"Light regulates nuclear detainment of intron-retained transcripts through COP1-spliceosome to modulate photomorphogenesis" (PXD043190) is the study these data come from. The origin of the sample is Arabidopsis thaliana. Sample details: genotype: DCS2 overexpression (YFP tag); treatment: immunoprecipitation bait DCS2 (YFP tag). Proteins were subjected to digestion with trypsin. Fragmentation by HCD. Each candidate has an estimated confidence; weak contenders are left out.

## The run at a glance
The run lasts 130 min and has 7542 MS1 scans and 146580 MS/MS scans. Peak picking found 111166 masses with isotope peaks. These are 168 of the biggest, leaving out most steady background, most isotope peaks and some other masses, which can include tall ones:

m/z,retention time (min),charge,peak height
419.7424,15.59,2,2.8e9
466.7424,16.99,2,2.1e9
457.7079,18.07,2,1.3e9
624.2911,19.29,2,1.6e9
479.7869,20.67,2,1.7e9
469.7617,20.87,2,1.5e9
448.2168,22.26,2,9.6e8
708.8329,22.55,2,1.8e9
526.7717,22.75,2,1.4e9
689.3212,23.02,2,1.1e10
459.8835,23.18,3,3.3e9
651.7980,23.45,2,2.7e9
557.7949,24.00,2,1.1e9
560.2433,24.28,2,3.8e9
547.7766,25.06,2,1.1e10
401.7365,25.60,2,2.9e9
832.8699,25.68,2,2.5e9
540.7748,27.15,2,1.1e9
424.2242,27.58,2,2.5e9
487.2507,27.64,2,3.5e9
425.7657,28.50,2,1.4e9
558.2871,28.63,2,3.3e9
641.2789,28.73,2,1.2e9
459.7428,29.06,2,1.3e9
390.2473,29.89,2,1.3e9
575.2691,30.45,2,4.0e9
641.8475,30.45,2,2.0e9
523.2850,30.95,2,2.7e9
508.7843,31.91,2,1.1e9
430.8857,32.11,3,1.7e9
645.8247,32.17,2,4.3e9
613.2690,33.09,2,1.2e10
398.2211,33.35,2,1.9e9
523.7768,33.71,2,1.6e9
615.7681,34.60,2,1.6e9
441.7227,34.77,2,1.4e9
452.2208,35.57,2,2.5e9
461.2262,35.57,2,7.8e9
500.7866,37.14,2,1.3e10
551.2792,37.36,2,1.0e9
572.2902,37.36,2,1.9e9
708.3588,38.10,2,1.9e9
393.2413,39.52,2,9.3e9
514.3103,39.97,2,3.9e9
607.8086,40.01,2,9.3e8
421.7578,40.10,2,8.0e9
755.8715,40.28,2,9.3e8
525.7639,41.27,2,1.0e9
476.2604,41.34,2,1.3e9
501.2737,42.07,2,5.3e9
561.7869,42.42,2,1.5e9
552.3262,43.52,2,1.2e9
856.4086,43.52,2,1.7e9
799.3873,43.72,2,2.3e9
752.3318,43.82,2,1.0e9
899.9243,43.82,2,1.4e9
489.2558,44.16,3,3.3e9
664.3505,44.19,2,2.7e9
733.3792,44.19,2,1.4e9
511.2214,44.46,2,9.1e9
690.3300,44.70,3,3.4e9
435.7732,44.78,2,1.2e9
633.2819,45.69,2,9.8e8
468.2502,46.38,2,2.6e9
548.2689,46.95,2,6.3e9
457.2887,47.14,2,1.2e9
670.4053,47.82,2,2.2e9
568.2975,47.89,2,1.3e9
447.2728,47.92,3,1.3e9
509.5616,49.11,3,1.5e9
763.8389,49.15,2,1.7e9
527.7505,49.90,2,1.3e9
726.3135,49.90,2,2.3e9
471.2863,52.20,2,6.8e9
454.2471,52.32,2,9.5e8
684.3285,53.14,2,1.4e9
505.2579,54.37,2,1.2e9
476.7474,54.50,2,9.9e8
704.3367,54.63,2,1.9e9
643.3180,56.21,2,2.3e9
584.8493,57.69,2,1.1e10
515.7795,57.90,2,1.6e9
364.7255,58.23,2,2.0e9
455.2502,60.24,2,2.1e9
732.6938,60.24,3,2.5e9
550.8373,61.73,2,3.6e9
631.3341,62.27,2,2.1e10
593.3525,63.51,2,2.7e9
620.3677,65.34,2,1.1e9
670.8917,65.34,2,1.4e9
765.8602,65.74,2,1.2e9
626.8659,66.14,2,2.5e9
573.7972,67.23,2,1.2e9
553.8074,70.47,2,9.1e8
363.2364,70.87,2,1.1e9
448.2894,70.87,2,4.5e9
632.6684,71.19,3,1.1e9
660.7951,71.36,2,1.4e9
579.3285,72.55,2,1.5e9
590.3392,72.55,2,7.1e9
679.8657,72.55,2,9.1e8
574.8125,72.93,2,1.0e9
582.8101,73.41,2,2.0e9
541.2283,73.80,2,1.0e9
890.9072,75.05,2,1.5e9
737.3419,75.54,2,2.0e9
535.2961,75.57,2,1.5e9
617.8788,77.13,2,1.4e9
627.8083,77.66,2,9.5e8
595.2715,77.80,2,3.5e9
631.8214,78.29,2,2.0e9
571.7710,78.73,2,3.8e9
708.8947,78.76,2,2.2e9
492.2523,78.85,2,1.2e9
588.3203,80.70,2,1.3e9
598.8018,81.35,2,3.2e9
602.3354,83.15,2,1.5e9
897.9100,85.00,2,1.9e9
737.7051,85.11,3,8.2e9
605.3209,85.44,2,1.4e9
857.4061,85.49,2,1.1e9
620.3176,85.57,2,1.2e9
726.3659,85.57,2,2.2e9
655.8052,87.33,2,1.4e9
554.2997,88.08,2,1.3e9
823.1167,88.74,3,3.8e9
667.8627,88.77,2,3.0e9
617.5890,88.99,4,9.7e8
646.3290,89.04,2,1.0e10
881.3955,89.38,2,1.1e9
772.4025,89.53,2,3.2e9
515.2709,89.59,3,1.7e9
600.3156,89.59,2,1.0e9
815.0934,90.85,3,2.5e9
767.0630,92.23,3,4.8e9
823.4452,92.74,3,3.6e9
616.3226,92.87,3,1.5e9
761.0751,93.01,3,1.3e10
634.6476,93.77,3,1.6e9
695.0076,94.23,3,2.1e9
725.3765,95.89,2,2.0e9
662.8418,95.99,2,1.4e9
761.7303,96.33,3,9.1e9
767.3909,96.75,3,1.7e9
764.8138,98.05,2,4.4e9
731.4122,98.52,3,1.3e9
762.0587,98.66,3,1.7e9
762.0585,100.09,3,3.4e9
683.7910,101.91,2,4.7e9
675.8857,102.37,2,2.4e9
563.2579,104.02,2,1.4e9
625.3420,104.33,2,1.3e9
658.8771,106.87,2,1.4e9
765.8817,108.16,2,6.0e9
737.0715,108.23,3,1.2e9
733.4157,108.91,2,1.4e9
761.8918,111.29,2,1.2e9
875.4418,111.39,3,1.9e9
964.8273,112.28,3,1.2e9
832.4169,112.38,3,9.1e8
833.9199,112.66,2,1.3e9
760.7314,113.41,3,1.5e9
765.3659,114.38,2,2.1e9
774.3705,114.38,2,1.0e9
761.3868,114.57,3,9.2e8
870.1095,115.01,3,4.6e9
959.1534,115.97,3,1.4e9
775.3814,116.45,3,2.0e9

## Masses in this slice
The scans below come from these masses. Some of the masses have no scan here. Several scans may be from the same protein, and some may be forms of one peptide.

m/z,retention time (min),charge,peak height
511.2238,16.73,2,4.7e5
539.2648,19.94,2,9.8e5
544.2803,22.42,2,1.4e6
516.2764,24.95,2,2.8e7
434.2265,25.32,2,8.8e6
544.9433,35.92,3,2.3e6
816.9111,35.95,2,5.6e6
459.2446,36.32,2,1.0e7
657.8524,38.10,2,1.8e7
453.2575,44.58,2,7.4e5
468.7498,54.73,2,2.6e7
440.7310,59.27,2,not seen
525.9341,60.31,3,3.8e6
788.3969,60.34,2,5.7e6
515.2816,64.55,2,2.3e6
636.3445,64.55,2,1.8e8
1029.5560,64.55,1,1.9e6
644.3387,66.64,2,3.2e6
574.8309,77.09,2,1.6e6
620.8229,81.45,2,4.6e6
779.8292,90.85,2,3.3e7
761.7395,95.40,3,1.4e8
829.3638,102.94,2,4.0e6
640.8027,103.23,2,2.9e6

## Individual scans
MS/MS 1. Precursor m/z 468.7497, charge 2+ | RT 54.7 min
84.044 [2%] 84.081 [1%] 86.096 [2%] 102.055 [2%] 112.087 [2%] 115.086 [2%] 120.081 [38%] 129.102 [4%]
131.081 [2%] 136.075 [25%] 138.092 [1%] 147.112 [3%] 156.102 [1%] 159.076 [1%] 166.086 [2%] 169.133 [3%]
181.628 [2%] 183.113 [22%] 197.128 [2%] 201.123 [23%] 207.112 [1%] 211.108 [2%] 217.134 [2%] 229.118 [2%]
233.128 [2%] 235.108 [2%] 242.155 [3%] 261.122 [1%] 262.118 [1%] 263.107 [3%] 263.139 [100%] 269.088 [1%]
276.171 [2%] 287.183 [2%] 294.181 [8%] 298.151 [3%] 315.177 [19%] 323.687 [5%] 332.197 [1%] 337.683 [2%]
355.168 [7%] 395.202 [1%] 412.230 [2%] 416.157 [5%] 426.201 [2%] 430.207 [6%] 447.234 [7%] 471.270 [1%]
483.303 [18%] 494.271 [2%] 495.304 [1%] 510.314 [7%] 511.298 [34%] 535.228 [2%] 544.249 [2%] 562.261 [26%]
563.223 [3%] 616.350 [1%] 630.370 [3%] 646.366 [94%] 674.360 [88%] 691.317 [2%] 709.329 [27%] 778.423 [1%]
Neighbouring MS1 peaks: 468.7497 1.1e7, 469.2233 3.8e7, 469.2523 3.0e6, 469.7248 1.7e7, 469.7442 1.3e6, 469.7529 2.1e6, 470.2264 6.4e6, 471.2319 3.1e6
Possible sequences:
#1 SARPVYPF [0.98]
Interpreted peaks:
mz,ion
112.087,imm(R-NH3)
120.081,imm(F)
131.081,a2
136.075,imm(Y)
159.076,b2
166.086,y1
169.133,int. PV-CO
197.128,int. PV
233.128,int. YP-CO
261.122,int. YP
263.139,y2
287.183,a3
298.151,b3-NH3
315.177,b3
337.683,b6²⁺
395.202,b4-NH3
412.230,b4
426.201,y3
483.303,a5
494.271,b5-NH3
511.298,b5
646.366,a6
674.360,b6
778.423,y6

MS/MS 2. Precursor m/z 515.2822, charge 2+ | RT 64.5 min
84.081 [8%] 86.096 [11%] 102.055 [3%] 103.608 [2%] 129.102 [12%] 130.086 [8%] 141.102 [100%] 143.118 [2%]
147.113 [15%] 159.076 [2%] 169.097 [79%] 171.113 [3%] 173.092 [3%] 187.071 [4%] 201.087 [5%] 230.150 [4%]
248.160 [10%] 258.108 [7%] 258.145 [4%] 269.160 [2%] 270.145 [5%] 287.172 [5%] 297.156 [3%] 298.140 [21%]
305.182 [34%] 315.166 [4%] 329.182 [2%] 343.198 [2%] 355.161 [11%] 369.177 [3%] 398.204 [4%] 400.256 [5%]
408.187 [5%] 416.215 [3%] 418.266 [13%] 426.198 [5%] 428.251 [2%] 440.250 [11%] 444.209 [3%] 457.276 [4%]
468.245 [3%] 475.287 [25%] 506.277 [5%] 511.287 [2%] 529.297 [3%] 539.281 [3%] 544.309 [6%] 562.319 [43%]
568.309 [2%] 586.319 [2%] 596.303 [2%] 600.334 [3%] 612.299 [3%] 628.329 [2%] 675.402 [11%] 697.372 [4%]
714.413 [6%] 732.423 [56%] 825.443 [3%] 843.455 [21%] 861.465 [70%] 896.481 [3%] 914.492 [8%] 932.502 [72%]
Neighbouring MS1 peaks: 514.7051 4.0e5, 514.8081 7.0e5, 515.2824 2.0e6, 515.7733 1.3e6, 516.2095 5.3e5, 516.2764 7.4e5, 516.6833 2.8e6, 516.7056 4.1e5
Possible sequences:
#1 PAEGLSGLGTK [0.99]
Interpreted peaks:
mz,ion
84.081,imm(K-NH3)
86.096,imm(L/I)
102.055,imm(E)
129.102,y1-H2O
130.086,y1-NH3
141.102,a2
143.118,int. GL-CO
147.113,y1
159.076,int. GT
169.097,b2
171.113,int. GL
173.092,int. AE-CO
187.071,int. EG
201.087,int. AE
230.150,y2-H2O
248.160,y2
258.108,int. AEG
258.145,int. GLS
270.145,a3
287.172,y3-H2O
298.140,b3
305.182,y3
315.166,int. GLSG
329.182,int. GLGT
355.161,b4
400.256,y4-H2O
418.266,y4
440.250,a5
457.276,y5-H2O
468.245,b5
475.287,y5
506.277,precursor-H2O²⁺
544.309,y6-H2O
562.319,y6
612.299,b7
675.402,y7
714.413,y8-H2O
732.423,y8
843.455,y9-H2O
861.465,y9
914.492,y10-H2O
932.502,y10

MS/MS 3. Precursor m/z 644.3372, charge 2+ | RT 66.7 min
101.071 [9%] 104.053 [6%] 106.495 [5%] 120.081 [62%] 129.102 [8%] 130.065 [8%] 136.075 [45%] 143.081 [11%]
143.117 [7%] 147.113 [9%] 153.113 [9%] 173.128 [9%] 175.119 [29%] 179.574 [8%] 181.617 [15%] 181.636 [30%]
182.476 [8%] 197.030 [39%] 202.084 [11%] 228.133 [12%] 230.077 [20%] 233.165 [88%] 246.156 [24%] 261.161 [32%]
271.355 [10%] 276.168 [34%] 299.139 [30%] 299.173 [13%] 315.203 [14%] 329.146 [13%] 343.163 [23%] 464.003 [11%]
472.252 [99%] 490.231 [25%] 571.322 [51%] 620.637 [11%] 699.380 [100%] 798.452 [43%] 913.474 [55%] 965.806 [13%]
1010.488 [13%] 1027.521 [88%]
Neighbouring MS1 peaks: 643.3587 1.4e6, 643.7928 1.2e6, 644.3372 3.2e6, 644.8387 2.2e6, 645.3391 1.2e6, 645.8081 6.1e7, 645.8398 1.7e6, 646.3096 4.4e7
Possible sequences:
#1 FLNDVQVPEAR [0.99]
Interpreted peaks:
mz,ion
101.071,imm(Q)
120.081,imm(F)
175.119,y1
202.084,int. ND-CO
228.133,int. LN
230.077,int. ND
233.165,a2
246.156,y2
261.161,b2
329.146,int. NDV
343.163,int. LND
472.252,y4
490.231,b4
571.322,y5
699.380,y6
798.452,y7
913.474,b8
1010.488,y9-NH3
1027.521,y9

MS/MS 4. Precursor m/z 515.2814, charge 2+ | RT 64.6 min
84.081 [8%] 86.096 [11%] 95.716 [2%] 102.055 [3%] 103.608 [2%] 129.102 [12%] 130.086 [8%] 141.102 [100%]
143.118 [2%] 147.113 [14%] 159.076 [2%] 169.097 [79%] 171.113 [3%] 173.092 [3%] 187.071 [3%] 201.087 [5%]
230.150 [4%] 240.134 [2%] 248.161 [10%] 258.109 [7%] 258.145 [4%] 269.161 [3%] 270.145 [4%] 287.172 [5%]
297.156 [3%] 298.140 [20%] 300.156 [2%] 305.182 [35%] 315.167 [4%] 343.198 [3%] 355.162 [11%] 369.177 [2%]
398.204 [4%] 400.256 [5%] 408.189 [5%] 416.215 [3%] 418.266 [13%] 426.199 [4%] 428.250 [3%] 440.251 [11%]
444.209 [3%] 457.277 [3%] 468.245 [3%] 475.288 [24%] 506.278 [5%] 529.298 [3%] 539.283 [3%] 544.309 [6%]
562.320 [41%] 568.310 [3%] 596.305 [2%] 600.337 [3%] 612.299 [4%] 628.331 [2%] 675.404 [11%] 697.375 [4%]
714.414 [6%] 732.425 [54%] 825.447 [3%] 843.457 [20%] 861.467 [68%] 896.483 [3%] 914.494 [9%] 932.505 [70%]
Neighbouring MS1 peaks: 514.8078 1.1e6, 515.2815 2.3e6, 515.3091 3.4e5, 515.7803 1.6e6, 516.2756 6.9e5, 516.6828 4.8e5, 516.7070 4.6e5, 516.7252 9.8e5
Same precursor as scan 2 and at about the same time. Recurring here: scan 2's y3, y4, y5, y6, y7, y8, y9 and y10.
Possible sequences:
#1 PAEGLSGLGTK [0.99]
Interpreted peaks:
mz,ion
84.081,imm(K-NH3)
86.096,imm(L/I)
102.055,imm(E)
129.102,y1-H2O
130.086,y1-NH3
141.102,a2
143.118,int. GL-CO
147.113,y1
159.076,int. GT
169.097,b2
171.113,int. GL
173.092,int. AE-CO
187.071,int. EG
201.087,int. AE
230.150,y2-H2O
240.134,int. GLS-H2O
248.161,y2
258.109,int. AEG
258.145,int. GLS
270.145,a3
287.172,y3-H2O
298.140,b3
300.156,int. EGL
305.182,y3
315.167,int. GLSG
355.162,b4
400.256,y4-H2O
418.266,y4
440.251,a5
457.277,y5-H2O
468.245,b5
475.288,y5
506.278,precursor-H2O²⁺
544.309,y6-H2O
562.320,y6
612.299,b7
675.404,y7
714.414,y8-H2O
732.425,y8
843.457,y9-H2O
861.467,y9
914.494,y10-H2O
932.505,y10

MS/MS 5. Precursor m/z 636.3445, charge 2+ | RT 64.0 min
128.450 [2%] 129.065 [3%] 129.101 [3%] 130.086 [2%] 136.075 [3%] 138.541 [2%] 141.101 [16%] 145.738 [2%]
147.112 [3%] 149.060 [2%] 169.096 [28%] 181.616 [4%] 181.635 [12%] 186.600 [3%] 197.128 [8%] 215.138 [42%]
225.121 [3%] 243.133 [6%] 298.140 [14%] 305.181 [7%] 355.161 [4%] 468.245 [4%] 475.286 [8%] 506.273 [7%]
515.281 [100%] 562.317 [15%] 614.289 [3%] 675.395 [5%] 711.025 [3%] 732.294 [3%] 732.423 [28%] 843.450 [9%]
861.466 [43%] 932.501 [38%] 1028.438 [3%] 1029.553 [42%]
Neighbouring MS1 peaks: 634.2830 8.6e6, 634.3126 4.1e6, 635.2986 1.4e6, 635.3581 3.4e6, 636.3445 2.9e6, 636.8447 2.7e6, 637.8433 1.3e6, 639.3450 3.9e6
Compared with scan 2, this peptide measures about 242.12 Da heavier. The two peak together, so the shorter may have broken off the longer in the ion source. Shared peaks include that scan's y1, y3, y5, y6, y7, y8, y9 and y10.
Possible sequences:
#1 EIPAEGLSGLGTK [0.99]
Interpreted peaks:
mz,ion
129.101,y1-H2O
130.086,y1-NH3
141.101,int. PA-CO
147.112,y1
169.096,int. PA
215.138,a2
225.121,b2-H2O
243.133,b2
298.140,int. PAE
305.181,y3
355.161,int. PAEG
468.245,int. PAEGL
475.286,y5
506.273,y11-H2O²⁺
515.281,y11²⁺
562.317,y6
675.395,y7
732.423,y8
843.450,y9-H2O
861.466,y9
932.501,y10
1029.553,y11

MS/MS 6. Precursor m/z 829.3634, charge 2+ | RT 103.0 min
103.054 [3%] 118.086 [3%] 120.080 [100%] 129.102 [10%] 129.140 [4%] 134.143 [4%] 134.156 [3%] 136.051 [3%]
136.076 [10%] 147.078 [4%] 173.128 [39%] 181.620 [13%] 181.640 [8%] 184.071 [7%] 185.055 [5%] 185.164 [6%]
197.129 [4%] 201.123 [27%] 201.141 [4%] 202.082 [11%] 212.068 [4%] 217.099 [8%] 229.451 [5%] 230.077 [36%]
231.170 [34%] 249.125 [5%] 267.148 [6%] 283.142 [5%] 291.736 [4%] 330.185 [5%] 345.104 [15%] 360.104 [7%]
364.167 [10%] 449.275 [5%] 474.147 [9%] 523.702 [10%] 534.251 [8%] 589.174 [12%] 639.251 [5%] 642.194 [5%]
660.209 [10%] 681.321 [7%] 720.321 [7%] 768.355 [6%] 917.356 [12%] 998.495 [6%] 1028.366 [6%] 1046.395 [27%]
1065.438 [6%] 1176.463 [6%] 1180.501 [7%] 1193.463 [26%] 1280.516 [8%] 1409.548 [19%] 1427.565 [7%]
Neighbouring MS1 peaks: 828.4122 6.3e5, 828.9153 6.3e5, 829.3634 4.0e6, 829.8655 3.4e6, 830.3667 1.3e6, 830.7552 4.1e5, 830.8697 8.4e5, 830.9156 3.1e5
Possible sequences:
#1 NDDEDAKEEFFSLV [0.99]
Interpreted peaks:
mz,ion
118.086,y1
120.080,imm(F)
173.128,int. SL-CO
201.123,int. SL
202.082,a2
212.068,b2-H2O
230.077,b2
231.170,y2
345.104,b3
360.104,int. DDE
474.147,b4
523.702,b9²⁺
589.174,b5
642.194,b6-H2O
660.209,b6
917.356,b8
1028.366,b9-H2O
1046.395,b9
1193.463,b10
1409.548,b12-H2O
1427.565,b12

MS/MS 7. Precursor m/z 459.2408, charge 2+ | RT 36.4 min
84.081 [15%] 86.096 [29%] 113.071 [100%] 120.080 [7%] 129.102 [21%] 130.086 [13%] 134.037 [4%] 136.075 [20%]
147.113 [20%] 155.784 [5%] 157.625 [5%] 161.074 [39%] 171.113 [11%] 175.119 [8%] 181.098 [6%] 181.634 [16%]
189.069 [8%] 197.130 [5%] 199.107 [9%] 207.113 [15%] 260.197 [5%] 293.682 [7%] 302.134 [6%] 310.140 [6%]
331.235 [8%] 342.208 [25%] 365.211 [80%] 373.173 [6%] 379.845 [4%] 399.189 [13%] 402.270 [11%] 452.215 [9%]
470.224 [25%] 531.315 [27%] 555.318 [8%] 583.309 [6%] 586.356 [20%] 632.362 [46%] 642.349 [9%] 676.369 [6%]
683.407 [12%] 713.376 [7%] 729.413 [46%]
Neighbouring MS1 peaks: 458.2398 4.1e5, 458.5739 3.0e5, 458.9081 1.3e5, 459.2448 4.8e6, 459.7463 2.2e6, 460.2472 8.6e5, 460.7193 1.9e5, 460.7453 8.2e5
Possible sequences:
#1 GMPTEAALK [0.99]
Interpreted peaks:
mz,ion
84.081,imm(K-NH3)
86.096,imm(L/I)
129.102,y1-H2O
130.086,y1-NH3
147.113,y1
161.074,a2
171.113,int. PT-CO
181.098,int. PT-H2O
189.069,b2
199.107,int. PT
260.197,y2
302.134,int. TEA
331.235,y3
365.211,y7²⁺
373.173,int. TEAA
399.189,int. PTEA
402.270,y4
470.224,int. PTEAA
531.315,y5
583.309,int. PTEAAL
632.362,y6
729.413,y7

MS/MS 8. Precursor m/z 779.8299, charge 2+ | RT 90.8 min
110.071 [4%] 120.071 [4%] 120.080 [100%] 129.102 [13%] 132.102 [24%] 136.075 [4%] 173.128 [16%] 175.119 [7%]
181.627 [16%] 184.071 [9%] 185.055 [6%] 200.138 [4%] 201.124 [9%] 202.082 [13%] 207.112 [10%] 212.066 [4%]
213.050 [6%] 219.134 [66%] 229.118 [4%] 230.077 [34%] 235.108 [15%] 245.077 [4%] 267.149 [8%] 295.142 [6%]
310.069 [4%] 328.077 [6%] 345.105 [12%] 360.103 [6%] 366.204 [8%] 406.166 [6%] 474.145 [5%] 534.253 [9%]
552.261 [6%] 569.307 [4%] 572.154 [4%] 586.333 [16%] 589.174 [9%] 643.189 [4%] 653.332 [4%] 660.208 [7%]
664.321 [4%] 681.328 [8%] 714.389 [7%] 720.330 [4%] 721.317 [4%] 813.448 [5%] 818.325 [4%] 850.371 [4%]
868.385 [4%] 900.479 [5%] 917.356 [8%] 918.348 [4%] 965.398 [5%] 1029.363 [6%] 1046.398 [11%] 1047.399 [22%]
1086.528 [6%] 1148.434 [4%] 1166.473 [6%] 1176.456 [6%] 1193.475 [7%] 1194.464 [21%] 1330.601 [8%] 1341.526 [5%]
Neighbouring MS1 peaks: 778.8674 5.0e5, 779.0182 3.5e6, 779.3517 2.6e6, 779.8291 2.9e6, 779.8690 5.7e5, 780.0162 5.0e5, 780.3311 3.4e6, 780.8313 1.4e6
Relative to scan 6, this peptide measures about 99.07 Da lighter. Shared peaks include that scan's b2, b3, b4, b5, b6, b8, b9 and b10. Moved by the same mass: that scan's y2 to 132.102 (y1 here).
Possible sequences:
#1 NDDEDAKEEFFSL [0.99]
Interpreted peaks:
mz,ion
120.080,imm(F)
132.102,y1
200.138,int. AK
201.124,y2-H2O
202.082,a2
207.112,int. FS-CO
212.066,b2-H2O
213.050,b2-NH3
219.134,y2
230.077,b2
235.108,int. FS
245.077,int. DE
267.149,int. FF-CO
295.142,int. FF
328.077,b3-NH3
345.105,b3
360.103,int. DDE
366.204,y3
474.145,b4
534.253,y9-H2O²⁺
572.154,b5-NH3
589.174,b5
643.189,b6-NH3
660.208,b6
917.356,b8
1029.363,b9-NH3
1046.398,b9
1193.475,b10

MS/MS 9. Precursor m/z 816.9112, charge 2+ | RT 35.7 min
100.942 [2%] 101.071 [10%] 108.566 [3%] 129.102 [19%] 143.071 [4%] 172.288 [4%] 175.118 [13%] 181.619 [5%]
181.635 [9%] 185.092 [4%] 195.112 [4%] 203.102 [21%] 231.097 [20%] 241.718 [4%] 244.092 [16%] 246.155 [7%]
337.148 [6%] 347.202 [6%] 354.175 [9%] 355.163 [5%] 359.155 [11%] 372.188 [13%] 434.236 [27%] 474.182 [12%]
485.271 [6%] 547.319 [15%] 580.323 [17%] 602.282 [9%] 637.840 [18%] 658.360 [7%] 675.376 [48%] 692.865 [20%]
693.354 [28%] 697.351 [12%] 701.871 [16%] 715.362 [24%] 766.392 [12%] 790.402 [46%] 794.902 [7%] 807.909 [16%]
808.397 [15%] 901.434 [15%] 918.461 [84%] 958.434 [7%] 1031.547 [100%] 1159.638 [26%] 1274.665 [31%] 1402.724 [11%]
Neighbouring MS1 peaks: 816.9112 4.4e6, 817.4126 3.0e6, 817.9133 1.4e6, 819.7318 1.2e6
Possible sequences:
#1 TEQDKLQDQISTAR [0.99]
Interpreted peaks:
mz,ion
101.071,imm(Q)
175.118,y1
203.102,a2
231.097,b2
244.092,int. QD
246.155,y2
347.202,y3
359.155,b3
372.188,int. QDK
434.236,y4
474.182,b4
485.271,int. QDKL
547.319,y5
580.323,y10²⁺
602.282,b5
637.840,y11²⁺
675.376,y6
692.865,y12-H2O²⁺
693.354,y12-NH3²⁺
697.351,b6-H2O
701.871,y12²⁺
715.362,b6
766.392,y13²⁺
790.402,y7
807.909,precursor-H2O²⁺
808.397,precursor-NH3²⁺
901.434,y8-NH3
918.461,y8
1031.547,y9
1159.638,y10
1274.665,y11
1402.724,y12

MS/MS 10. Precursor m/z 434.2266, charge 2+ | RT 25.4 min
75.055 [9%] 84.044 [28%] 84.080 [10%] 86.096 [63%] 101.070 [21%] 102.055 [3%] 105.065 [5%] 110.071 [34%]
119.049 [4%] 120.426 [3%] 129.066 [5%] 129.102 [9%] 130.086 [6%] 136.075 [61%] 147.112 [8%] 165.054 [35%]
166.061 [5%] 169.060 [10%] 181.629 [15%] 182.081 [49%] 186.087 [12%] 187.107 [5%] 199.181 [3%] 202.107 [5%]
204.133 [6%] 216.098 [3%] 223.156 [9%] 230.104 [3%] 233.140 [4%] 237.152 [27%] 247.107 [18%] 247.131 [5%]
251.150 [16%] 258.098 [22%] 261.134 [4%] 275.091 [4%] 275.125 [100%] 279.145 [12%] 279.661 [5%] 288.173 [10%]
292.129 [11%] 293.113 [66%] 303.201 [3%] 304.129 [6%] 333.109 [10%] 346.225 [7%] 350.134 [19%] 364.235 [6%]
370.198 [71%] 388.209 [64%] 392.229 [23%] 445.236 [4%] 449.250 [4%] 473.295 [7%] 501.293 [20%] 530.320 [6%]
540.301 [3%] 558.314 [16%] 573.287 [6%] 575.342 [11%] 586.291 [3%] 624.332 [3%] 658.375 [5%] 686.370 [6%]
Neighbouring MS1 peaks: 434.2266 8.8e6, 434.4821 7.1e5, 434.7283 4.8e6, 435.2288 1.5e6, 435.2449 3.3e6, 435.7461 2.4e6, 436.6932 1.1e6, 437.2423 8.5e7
Possible sequences:
#1 HHIIGQY [0.95]
Interpreted peaks:
mz,ion
84.044,imm(Q-NH3)
86.096,imm(L/I)
101.070,imm(Q)
110.071,imm(H)
136.075,imm(Y)
182.081,y1
186.087,int. GQ
247.131,a2
251.150,b4²⁺
275.125,b2
279.661,b5²⁺
292.129,y2-H2O
293.113,y2-NH3
350.134,y3-NH3
364.235,int. HII
370.198,b3-H2O
388.209,b3
473.295,a4
501.293,b4
530.320,a5
540.301,b5-H2O
558.314,b5
658.375,a6
686.370,b6

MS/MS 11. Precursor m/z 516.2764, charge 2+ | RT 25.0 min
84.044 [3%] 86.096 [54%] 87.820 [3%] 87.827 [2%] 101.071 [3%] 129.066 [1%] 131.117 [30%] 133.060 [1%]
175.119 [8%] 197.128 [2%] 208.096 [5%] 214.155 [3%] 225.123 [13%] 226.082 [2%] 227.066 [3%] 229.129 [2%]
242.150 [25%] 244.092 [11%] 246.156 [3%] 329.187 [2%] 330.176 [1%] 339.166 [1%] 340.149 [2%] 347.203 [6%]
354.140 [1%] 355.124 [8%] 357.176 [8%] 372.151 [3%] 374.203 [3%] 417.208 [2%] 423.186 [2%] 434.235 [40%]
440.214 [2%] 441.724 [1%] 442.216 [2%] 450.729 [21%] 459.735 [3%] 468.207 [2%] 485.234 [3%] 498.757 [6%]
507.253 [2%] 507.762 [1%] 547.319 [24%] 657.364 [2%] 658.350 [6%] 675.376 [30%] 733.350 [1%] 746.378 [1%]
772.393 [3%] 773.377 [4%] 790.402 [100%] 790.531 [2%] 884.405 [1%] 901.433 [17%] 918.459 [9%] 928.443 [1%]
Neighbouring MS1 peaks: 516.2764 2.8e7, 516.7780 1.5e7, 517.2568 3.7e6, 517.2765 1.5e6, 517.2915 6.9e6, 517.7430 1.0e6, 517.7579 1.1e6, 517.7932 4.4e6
Against scan 9, this peptide measures about 601.27 Da lighter. The peaks in common include scan 9's y1, y2, y3, y4, y5, y6, y7 and y8.
Possible sequences:
#1 LQDQISTAR [0.99]
Interpreted peaks:
mz,ion
84.044,imm(Q-NH3)
86.096,imm(L/I)
101.071,imm(Q)
175.119,y1
214.155,a2
225.123,b2-NH3
229.129,y2-NH3
242.150,b2
244.092,int. QD
246.156,y2
330.176,y3-NH3
339.166,b3-H2O
340.149,b3-NH3
347.203,y3
357.176,b3
372.151,int. QDQ
417.208,y4-NH3
434.235,y4
450.729,y8-H2O²⁺
459.735,y8²⁺
468.207,b4-NH3
485.234,b4
507.762,precursor-NH3²⁺
547.319,y5
657.364,y6-H2O
658.350,y6-NH3
675.376,y6
772.393,y7-H2O
773.377,y7-NH3
790.402,y7
901.433,y8-NH3
918.459,y8

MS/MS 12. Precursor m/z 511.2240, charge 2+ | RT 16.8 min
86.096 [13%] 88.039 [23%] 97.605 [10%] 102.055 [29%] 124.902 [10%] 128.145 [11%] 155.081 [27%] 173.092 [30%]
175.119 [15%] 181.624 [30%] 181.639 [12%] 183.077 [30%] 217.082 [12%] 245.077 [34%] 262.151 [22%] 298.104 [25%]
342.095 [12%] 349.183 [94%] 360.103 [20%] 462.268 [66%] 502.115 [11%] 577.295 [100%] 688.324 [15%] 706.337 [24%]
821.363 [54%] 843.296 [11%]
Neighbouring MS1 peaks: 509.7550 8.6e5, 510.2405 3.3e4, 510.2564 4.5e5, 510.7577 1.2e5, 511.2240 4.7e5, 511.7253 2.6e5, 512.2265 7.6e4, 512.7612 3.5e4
Possible sequences:
#1 EADEDISSR [0.99]
Interpreted peaks:
mz,ion
86.096,imm(L/I)
88.039,imm(D)
102.055,a1
173.092,a2
175.119,y1
183.077,b2-H2O
217.082,int. DE-CO
245.077,int. DE
262.151,y2
298.104,b3-H2O
342.095,int. DED-H2O
349.183,y3
360.103,int. DED
462.268,y4
577.295,y5
688.324,y6-H2O
706.337,y6
821.363,y7

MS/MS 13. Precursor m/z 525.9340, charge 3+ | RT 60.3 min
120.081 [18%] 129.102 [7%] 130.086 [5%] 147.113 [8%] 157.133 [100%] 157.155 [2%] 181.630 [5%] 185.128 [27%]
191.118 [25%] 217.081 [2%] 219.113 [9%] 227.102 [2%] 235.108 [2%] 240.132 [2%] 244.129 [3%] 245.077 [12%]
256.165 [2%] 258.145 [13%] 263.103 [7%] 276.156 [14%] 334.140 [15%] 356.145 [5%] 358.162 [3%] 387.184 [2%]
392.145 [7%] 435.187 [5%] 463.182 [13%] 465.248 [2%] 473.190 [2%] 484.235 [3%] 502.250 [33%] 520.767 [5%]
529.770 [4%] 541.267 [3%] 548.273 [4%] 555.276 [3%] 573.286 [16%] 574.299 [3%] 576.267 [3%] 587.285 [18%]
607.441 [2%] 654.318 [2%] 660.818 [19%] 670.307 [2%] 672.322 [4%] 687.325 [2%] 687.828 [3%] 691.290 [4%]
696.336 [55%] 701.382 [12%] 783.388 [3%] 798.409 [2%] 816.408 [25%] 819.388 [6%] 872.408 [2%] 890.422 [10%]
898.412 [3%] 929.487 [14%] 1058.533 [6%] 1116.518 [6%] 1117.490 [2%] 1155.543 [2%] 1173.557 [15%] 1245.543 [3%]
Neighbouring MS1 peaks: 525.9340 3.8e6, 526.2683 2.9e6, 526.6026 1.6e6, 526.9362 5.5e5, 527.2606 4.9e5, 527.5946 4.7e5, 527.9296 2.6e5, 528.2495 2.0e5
Possible sequences:
#1 AIAFDEIDKAPEEK [0.99]
Interpreted peaks:
mz,ion
120.081,imm(F)
129.102,y1-H2O
130.086,y1-NH3
147.113,y1
157.133,a2
185.128,b2
191.118,int. AF-CO
217.081,int. DE-CO
219.113,int. AF
227.102,int. PE
235.108,int. FD-CO
244.129,int. DK
245.077,int. DE
256.165,b3
258.145,y2-H2O
263.103,int. FD
276.156,y2
334.140,int. AFD
356.145,int. PEE
358.162,int. DEI
387.184,y3-H2O
392.145,int. FDE
463.182,int. AFDE
465.248,y8²⁺
473.190,int. DEID
484.235,y4-H2O
502.250,y4
520.767,y9-H2O²⁺
529.770,y9²⁺
555.276,y5-H2O
573.286,y5
587.285,y10²⁺
660.818,y11²⁺
687.325,y12-H2O²⁺
687.828,y12-NH3²⁺
696.336,y12²⁺
701.382,y6
816.408,y7
929.487,y8
1058.533,y9
1155.543,y10-H2O
1173.557,y10

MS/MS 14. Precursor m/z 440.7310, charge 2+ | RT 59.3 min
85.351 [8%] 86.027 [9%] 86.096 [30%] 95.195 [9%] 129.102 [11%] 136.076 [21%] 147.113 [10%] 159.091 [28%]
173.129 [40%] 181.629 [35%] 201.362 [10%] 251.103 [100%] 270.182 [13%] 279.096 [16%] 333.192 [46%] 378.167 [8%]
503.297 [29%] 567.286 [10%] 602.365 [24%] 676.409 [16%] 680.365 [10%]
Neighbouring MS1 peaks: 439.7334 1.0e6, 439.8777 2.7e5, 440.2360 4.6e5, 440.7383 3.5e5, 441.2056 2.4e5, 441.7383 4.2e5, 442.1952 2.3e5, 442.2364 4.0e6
Possible sequences:
#1 DYVAVWK [0.95]
Interpreted peaks:
mz,ion
129.102,y1-H2O
136.076,imm(Y)
147.113,y1
159.091,imm(W)
251.103,a2
270.182,int. VAV
279.096,b2
333.192,y2
378.167,b3
503.297,y4
602.365,y5

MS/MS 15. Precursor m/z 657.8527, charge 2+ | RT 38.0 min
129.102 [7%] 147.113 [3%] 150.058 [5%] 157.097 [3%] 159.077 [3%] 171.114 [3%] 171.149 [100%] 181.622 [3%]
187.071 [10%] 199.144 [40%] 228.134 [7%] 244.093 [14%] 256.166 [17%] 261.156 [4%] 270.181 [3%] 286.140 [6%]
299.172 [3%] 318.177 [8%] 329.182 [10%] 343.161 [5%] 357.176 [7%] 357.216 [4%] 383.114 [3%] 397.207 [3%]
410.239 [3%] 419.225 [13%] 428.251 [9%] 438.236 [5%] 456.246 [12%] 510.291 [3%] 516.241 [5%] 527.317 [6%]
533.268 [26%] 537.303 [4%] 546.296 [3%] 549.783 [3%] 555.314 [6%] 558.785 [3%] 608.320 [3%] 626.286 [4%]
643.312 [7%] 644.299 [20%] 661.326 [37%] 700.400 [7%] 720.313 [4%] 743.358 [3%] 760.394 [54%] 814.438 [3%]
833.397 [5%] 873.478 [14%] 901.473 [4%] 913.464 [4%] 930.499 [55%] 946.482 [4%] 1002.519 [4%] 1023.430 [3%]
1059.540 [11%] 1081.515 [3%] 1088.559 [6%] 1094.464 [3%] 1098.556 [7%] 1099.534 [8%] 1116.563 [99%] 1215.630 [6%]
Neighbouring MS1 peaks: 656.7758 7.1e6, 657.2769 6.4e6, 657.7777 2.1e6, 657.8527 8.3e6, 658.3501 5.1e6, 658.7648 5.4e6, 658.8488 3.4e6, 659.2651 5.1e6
Possible sequences:
#1 VVGEGLVQNTGNK [0.99]
Interpreted peaks:
mz,ion
129.102,y1-H2O
147.113,y1
157.097,int. VG
159.077,int. TG
171.114,int. GL
171.149,a2
187.071,int. GE
199.144,b2
228.134,int. VQ
244.093,int. GEG
256.166,b3
261.156,y2
270.181,int. GLV
286.140,int. VGE
318.177,y3
343.161,int. VGEG
357.176,int. GEGL
419.225,y4
516.241,y5-NH3
527.317,a6
533.268,y5
537.303,b6-H2O
549.783,y11-H2O²⁺
555.314,b6
558.785,y11²⁺
608.320,y12²⁺
643.312,y6-H2O
644.299,y6-NH3
661.326,y6
760.394,y7
873.478,y8
930.499,y9
1059.540,y10
1098.556,y11-H2O
1099.534,y11-NH3
1116.563,y11
1215.630,y12

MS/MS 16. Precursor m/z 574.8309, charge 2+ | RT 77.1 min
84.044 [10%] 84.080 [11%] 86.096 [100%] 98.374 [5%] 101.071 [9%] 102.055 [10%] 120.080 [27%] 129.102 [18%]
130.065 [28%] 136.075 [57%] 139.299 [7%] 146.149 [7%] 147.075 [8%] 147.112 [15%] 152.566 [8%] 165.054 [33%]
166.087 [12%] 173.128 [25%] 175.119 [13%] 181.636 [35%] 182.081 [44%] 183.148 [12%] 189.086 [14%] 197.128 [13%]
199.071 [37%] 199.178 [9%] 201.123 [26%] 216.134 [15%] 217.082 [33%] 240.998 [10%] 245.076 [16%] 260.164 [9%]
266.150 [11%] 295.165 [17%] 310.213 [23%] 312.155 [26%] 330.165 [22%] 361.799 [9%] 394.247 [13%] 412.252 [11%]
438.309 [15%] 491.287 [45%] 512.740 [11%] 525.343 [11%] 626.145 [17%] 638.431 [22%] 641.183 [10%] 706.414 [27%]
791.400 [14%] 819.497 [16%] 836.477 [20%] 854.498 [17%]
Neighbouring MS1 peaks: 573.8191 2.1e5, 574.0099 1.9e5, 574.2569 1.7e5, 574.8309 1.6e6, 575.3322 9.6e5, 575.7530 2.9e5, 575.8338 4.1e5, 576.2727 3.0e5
Possible sequences:
#1 ESLLSKPVIY [0.99]
Interpreted peaks:
mz,ion
84.044,imm(E-H2O)
84.080,imm(K-NH3)
86.096,imm(L/I)
102.055,a1
136.075,imm(Y)
173.128,int. SL-CO
182.081,y1
189.086,a2
197.128,int. PV
199.071,b2-H2O
201.123,int. SL
216.134,int. SK
217.082,b2
295.165,y2
310.213,int. PVI
312.155,b3-H2O
330.165,b3
438.309,int. KPVI
491.287,y4
706.414,y6
819.497,y7
854.498,b8

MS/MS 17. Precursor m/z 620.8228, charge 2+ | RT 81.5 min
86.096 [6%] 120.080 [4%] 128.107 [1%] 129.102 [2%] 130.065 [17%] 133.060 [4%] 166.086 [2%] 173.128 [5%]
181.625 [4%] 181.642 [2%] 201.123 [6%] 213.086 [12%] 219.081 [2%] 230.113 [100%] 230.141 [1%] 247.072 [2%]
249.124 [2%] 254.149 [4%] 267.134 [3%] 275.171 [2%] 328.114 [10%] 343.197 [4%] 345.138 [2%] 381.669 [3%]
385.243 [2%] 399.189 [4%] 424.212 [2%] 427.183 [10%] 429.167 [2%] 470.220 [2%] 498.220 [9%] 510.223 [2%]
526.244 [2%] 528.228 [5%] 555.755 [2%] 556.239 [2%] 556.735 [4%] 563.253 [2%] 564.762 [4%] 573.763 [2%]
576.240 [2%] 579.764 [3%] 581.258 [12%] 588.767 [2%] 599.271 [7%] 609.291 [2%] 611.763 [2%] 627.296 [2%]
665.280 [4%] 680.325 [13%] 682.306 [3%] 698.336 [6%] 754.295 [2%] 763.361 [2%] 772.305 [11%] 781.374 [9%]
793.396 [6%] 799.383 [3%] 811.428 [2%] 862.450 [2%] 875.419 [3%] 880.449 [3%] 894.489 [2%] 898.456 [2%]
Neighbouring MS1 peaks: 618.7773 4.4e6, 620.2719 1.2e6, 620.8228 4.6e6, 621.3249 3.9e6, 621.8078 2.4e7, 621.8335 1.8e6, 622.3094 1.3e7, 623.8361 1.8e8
Possible sequences:
#1 VTPDDVATVIPN [0.99]
Interpreted peaks:
mz,ion
86.096,imm(L/I)
133.060,y1
173.128,a2
201.123,b2
213.086,y2-NH3
230.113,y2
328.114,int. PDD
343.197,y3
385.243,int. ATVI
427.183,int. PDDV
498.220,int. PDDVA
510.223,b5-H2O
528.228,b5
609.291,b6-H2O
627.296,b6
680.325,b7-H2O
698.336,b7
781.374,b8-H2O
799.383,b8
898.456,b9

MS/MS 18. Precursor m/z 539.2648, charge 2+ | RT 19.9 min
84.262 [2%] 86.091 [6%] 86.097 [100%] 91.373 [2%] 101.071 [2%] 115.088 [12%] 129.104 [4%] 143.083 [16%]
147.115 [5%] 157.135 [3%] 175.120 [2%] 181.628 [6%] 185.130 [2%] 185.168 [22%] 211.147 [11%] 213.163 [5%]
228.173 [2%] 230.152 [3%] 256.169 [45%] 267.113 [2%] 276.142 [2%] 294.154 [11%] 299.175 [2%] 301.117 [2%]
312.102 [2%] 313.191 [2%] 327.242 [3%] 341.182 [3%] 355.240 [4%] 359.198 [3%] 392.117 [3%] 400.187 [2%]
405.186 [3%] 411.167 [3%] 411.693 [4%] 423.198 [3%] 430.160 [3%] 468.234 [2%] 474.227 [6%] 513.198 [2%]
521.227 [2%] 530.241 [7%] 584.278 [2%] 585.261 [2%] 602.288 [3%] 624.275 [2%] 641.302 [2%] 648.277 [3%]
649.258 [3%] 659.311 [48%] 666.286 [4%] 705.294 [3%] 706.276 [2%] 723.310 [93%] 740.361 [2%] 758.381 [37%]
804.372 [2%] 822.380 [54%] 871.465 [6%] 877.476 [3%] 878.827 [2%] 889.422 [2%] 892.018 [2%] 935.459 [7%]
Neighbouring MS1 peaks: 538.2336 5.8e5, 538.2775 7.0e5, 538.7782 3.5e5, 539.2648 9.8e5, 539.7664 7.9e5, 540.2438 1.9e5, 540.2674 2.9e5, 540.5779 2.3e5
Possible sequences:
#1 AAIVGQDEM(ox)K [0.99]
Interpreted peaks:
mz,ion
86.097,imm(L/I)
101.071,imm(Q)
115.088,a2
129.104,y1-H2O
143.083,b2
147.115,y1
157.135,int. AI-CO
185.130,int. AI
185.168,int. IV-CO
213.163,int. IV
228.173,a3
230.152,y2-CH4SO
256.169,b3
276.142,y2-H2O
294.154,y2
301.117,int. GQD
327.242,a4
355.240,b4
359.198,y3-CH4SO
392.117,int. DEM(ox)
400.187,int. VGQD
405.186,y3-H2O
411.693,y7²⁺
423.198,y3
430.160,int. GQDE
468.234,y8²⁺
474.227,y4-CH4SO
602.288,y5-CH4SO
648.277,y5-H2O
649.258,y5-NH3
659.311,y6-CH4SO
666.286,y5
705.294,y6-H2O
706.276,y6-NH3
723.310,y6
758.381,y7-CH4SO
804.372,y7-H2O
822.380,y7
871.465,y8-CH4SO
935.459,y8

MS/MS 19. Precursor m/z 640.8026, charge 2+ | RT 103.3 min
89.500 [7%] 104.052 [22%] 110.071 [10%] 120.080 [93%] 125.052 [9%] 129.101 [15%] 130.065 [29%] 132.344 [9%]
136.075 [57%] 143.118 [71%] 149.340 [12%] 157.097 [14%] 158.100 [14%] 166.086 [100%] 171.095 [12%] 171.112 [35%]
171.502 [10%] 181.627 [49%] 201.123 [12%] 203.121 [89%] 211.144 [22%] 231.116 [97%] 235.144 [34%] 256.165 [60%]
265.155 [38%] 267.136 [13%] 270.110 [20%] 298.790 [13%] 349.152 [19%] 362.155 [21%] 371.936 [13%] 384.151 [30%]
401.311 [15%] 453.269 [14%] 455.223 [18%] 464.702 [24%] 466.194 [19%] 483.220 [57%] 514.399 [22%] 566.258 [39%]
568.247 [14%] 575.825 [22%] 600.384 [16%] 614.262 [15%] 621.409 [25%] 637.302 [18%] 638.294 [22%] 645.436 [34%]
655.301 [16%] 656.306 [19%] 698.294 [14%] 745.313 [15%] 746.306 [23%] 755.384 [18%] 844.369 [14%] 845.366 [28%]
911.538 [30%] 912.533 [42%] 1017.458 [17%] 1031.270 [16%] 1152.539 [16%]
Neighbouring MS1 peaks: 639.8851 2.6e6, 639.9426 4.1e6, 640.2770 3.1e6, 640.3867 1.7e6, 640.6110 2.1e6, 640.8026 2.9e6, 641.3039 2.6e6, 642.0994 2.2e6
Possible sequences:
#1 MVMPGDNVTAVF [0.99]
Interpreted peaks:
mz,ion
104.052,imm(M)
120.080,imm(F)
166.086,y1
203.121,a2
231.116,b2
265.155,y2
270.110,int. PGD
362.155,b3
384.151,int. PGDN
483.220,int. PGDNV
844.369,b8

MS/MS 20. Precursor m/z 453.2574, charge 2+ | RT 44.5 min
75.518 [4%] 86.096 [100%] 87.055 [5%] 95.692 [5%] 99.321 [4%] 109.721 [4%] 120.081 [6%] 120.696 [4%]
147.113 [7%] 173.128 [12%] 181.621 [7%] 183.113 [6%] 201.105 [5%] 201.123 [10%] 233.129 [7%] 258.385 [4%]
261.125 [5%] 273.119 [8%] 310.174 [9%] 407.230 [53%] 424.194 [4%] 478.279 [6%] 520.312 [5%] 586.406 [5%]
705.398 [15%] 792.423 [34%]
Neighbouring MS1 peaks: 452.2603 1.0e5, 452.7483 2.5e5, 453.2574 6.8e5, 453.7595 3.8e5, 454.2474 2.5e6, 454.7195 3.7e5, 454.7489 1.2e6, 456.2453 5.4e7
Possible sequences:
#1 ISANLPYK [0.99]
Interpreted peaks:
mz,ion
86.096,imm(L/I)
87.055,imm(N)
147.113,y1
173.128,a2
183.113,b2-H2O
201.123,b2
233.129,int. PY-CO
261.125,int. PY
273.119,int. SAN
310.174,y2
407.230,y3
520.312,y4
705.398,y6
792.423,y7

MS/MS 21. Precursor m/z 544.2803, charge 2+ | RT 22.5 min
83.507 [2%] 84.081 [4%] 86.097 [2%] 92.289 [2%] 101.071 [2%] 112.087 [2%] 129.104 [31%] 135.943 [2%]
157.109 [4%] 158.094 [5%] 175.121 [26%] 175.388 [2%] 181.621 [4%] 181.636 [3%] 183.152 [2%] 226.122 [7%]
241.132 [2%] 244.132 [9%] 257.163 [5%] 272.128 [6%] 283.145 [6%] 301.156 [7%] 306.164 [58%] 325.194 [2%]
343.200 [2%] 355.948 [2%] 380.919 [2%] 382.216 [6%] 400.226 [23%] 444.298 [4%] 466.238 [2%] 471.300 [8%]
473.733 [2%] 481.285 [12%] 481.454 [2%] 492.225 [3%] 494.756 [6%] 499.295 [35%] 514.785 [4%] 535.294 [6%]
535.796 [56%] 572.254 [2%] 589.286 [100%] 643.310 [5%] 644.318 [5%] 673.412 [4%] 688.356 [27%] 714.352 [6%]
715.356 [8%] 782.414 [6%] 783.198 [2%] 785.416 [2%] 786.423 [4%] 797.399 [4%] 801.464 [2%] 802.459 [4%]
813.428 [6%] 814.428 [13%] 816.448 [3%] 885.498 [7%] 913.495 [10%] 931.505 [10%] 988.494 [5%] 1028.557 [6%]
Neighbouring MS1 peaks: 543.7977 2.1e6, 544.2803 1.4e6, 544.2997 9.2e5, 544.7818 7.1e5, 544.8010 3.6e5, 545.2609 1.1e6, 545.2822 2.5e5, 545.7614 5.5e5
Possible sequences:
#1 VGDKVPADMR [0.99]
Interpreted peaks:
mz,ion
84.081,imm(K-NH3)
112.087,imm(R-NH3)
129.104,a2
157.109,y1-H2O
158.094,y1-NH3
175.121,y1
244.132,a3
272.128,b3
301.156,int. GDK
306.164,y2
325.194,b7-H2O²⁺
343.200,int. DKV
382.216,b4-H2O
400.226,b4
466.238,y8²⁺
471.300,a5
481.285,b5-H2O
492.225,y4
494.756,y9²⁺
499.295,b5
535.294,precursor-H2O²⁺
572.254,y5-NH3
589.286,y5
688.356,y6
782.414,b8
816.448,y7
988.494,y9

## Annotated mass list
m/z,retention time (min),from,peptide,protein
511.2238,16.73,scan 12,EADEDISSR,ECA1 (or a close relative)
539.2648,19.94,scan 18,AAIVGQDEM(ox)K,CHLI1 (or a close relative)
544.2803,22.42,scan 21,VGDKVPADMR,ECA1 (or a close relative)
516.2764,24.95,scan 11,LQDQISTAR,CHLI1
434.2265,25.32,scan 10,HHIIGQY,At3g12260
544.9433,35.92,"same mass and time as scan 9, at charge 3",TEQDKLQDQISTAR,CHLI1
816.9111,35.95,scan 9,TEQDKLQDQISTAR,CHLI1
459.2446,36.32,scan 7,GMPTEAALK,ECA1 (or a close relative)
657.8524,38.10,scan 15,VVGEGLVQNTGNK,At3g12260
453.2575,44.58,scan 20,ISANLPYK,FTRA1
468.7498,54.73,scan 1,SARPVYPF,CHLI1 (or a close relative)
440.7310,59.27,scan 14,DYVAVWK,FTRA1
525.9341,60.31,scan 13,AIAFDEIDKAPEEK,TUFA
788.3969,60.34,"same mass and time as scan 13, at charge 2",AIAFDEIDKAPEEK,TUFA
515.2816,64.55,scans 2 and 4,PAEGLSGLGTK,RPL31C (or a close relative)
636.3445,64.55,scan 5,EIPAEGLSGLGTK,RPL31C (or a close relative)
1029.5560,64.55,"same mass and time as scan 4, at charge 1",PAEGLSGLGTK,RPL31C (or a close relative)
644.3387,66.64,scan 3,FLNDVQVPEAR,RNR2A
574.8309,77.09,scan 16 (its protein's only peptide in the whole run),ESLLSKPVIY,BETAA-AD (rests on one peptide)
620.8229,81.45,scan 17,VTPDDVATVIPN,CHLI1
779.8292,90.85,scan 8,NDDEDAKEEFFSL,RPL31C (or a close relative)
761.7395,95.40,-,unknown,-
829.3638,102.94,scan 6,NDDEDAKEEFFSLV,RPL31C (or a close relative)
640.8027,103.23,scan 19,MVMPGDNVTAVF,TUFA

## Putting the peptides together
- Scans 1, 9, 11, 17 and 18: 5 peptides of Magnesium-chelatase subunit ChlI-1, chloroplastic (CHLI1, P16127). These scans cover residues 83-100, 321-334 and 384-395 of its 424 residues. 2 of the peptides could also come from a close relative.
- Scans 2, 4, 5, 6 and 8: 4 peptides of Large ribosomal subunit protein eL31x (RPL31C, P51420). These scans cover residues 84-97 and 101-113 of its 119 residues. Each could also come from a close relative.
- Scans 7, 12 and 21: 3 peptides of Calcium-transporting ATPase 1, endoplasmic reticulum-type (ECA1, P92939). These scans cover residues 179-188, 463-471 and 671-679 of its 1061 residues. Each could also come from a close relative.
- Scans 10 and 15: 2 peptides of NADH dehydrogenase [ubiquinone] 1 alpha subcomplex subunit 6 (At3g12260, Q9LHI0). These scans cover residues 97-116 of its 133 residues.
- Scans 13 and 19: 2 peptides of Elongation factor Tu, mitochondrial (TUFA, Q9ZT91). These scans cover residues 99-112 and 410-421 of its 454 residues.
- Scans 14 and 20: 2 peptides of Ferredoxin-thioredoxin reductase subunit A1, chloroplastic (FTRA1, Q9FHL4). These scans cover residues 136-142 and 146-153 of its 182 residues.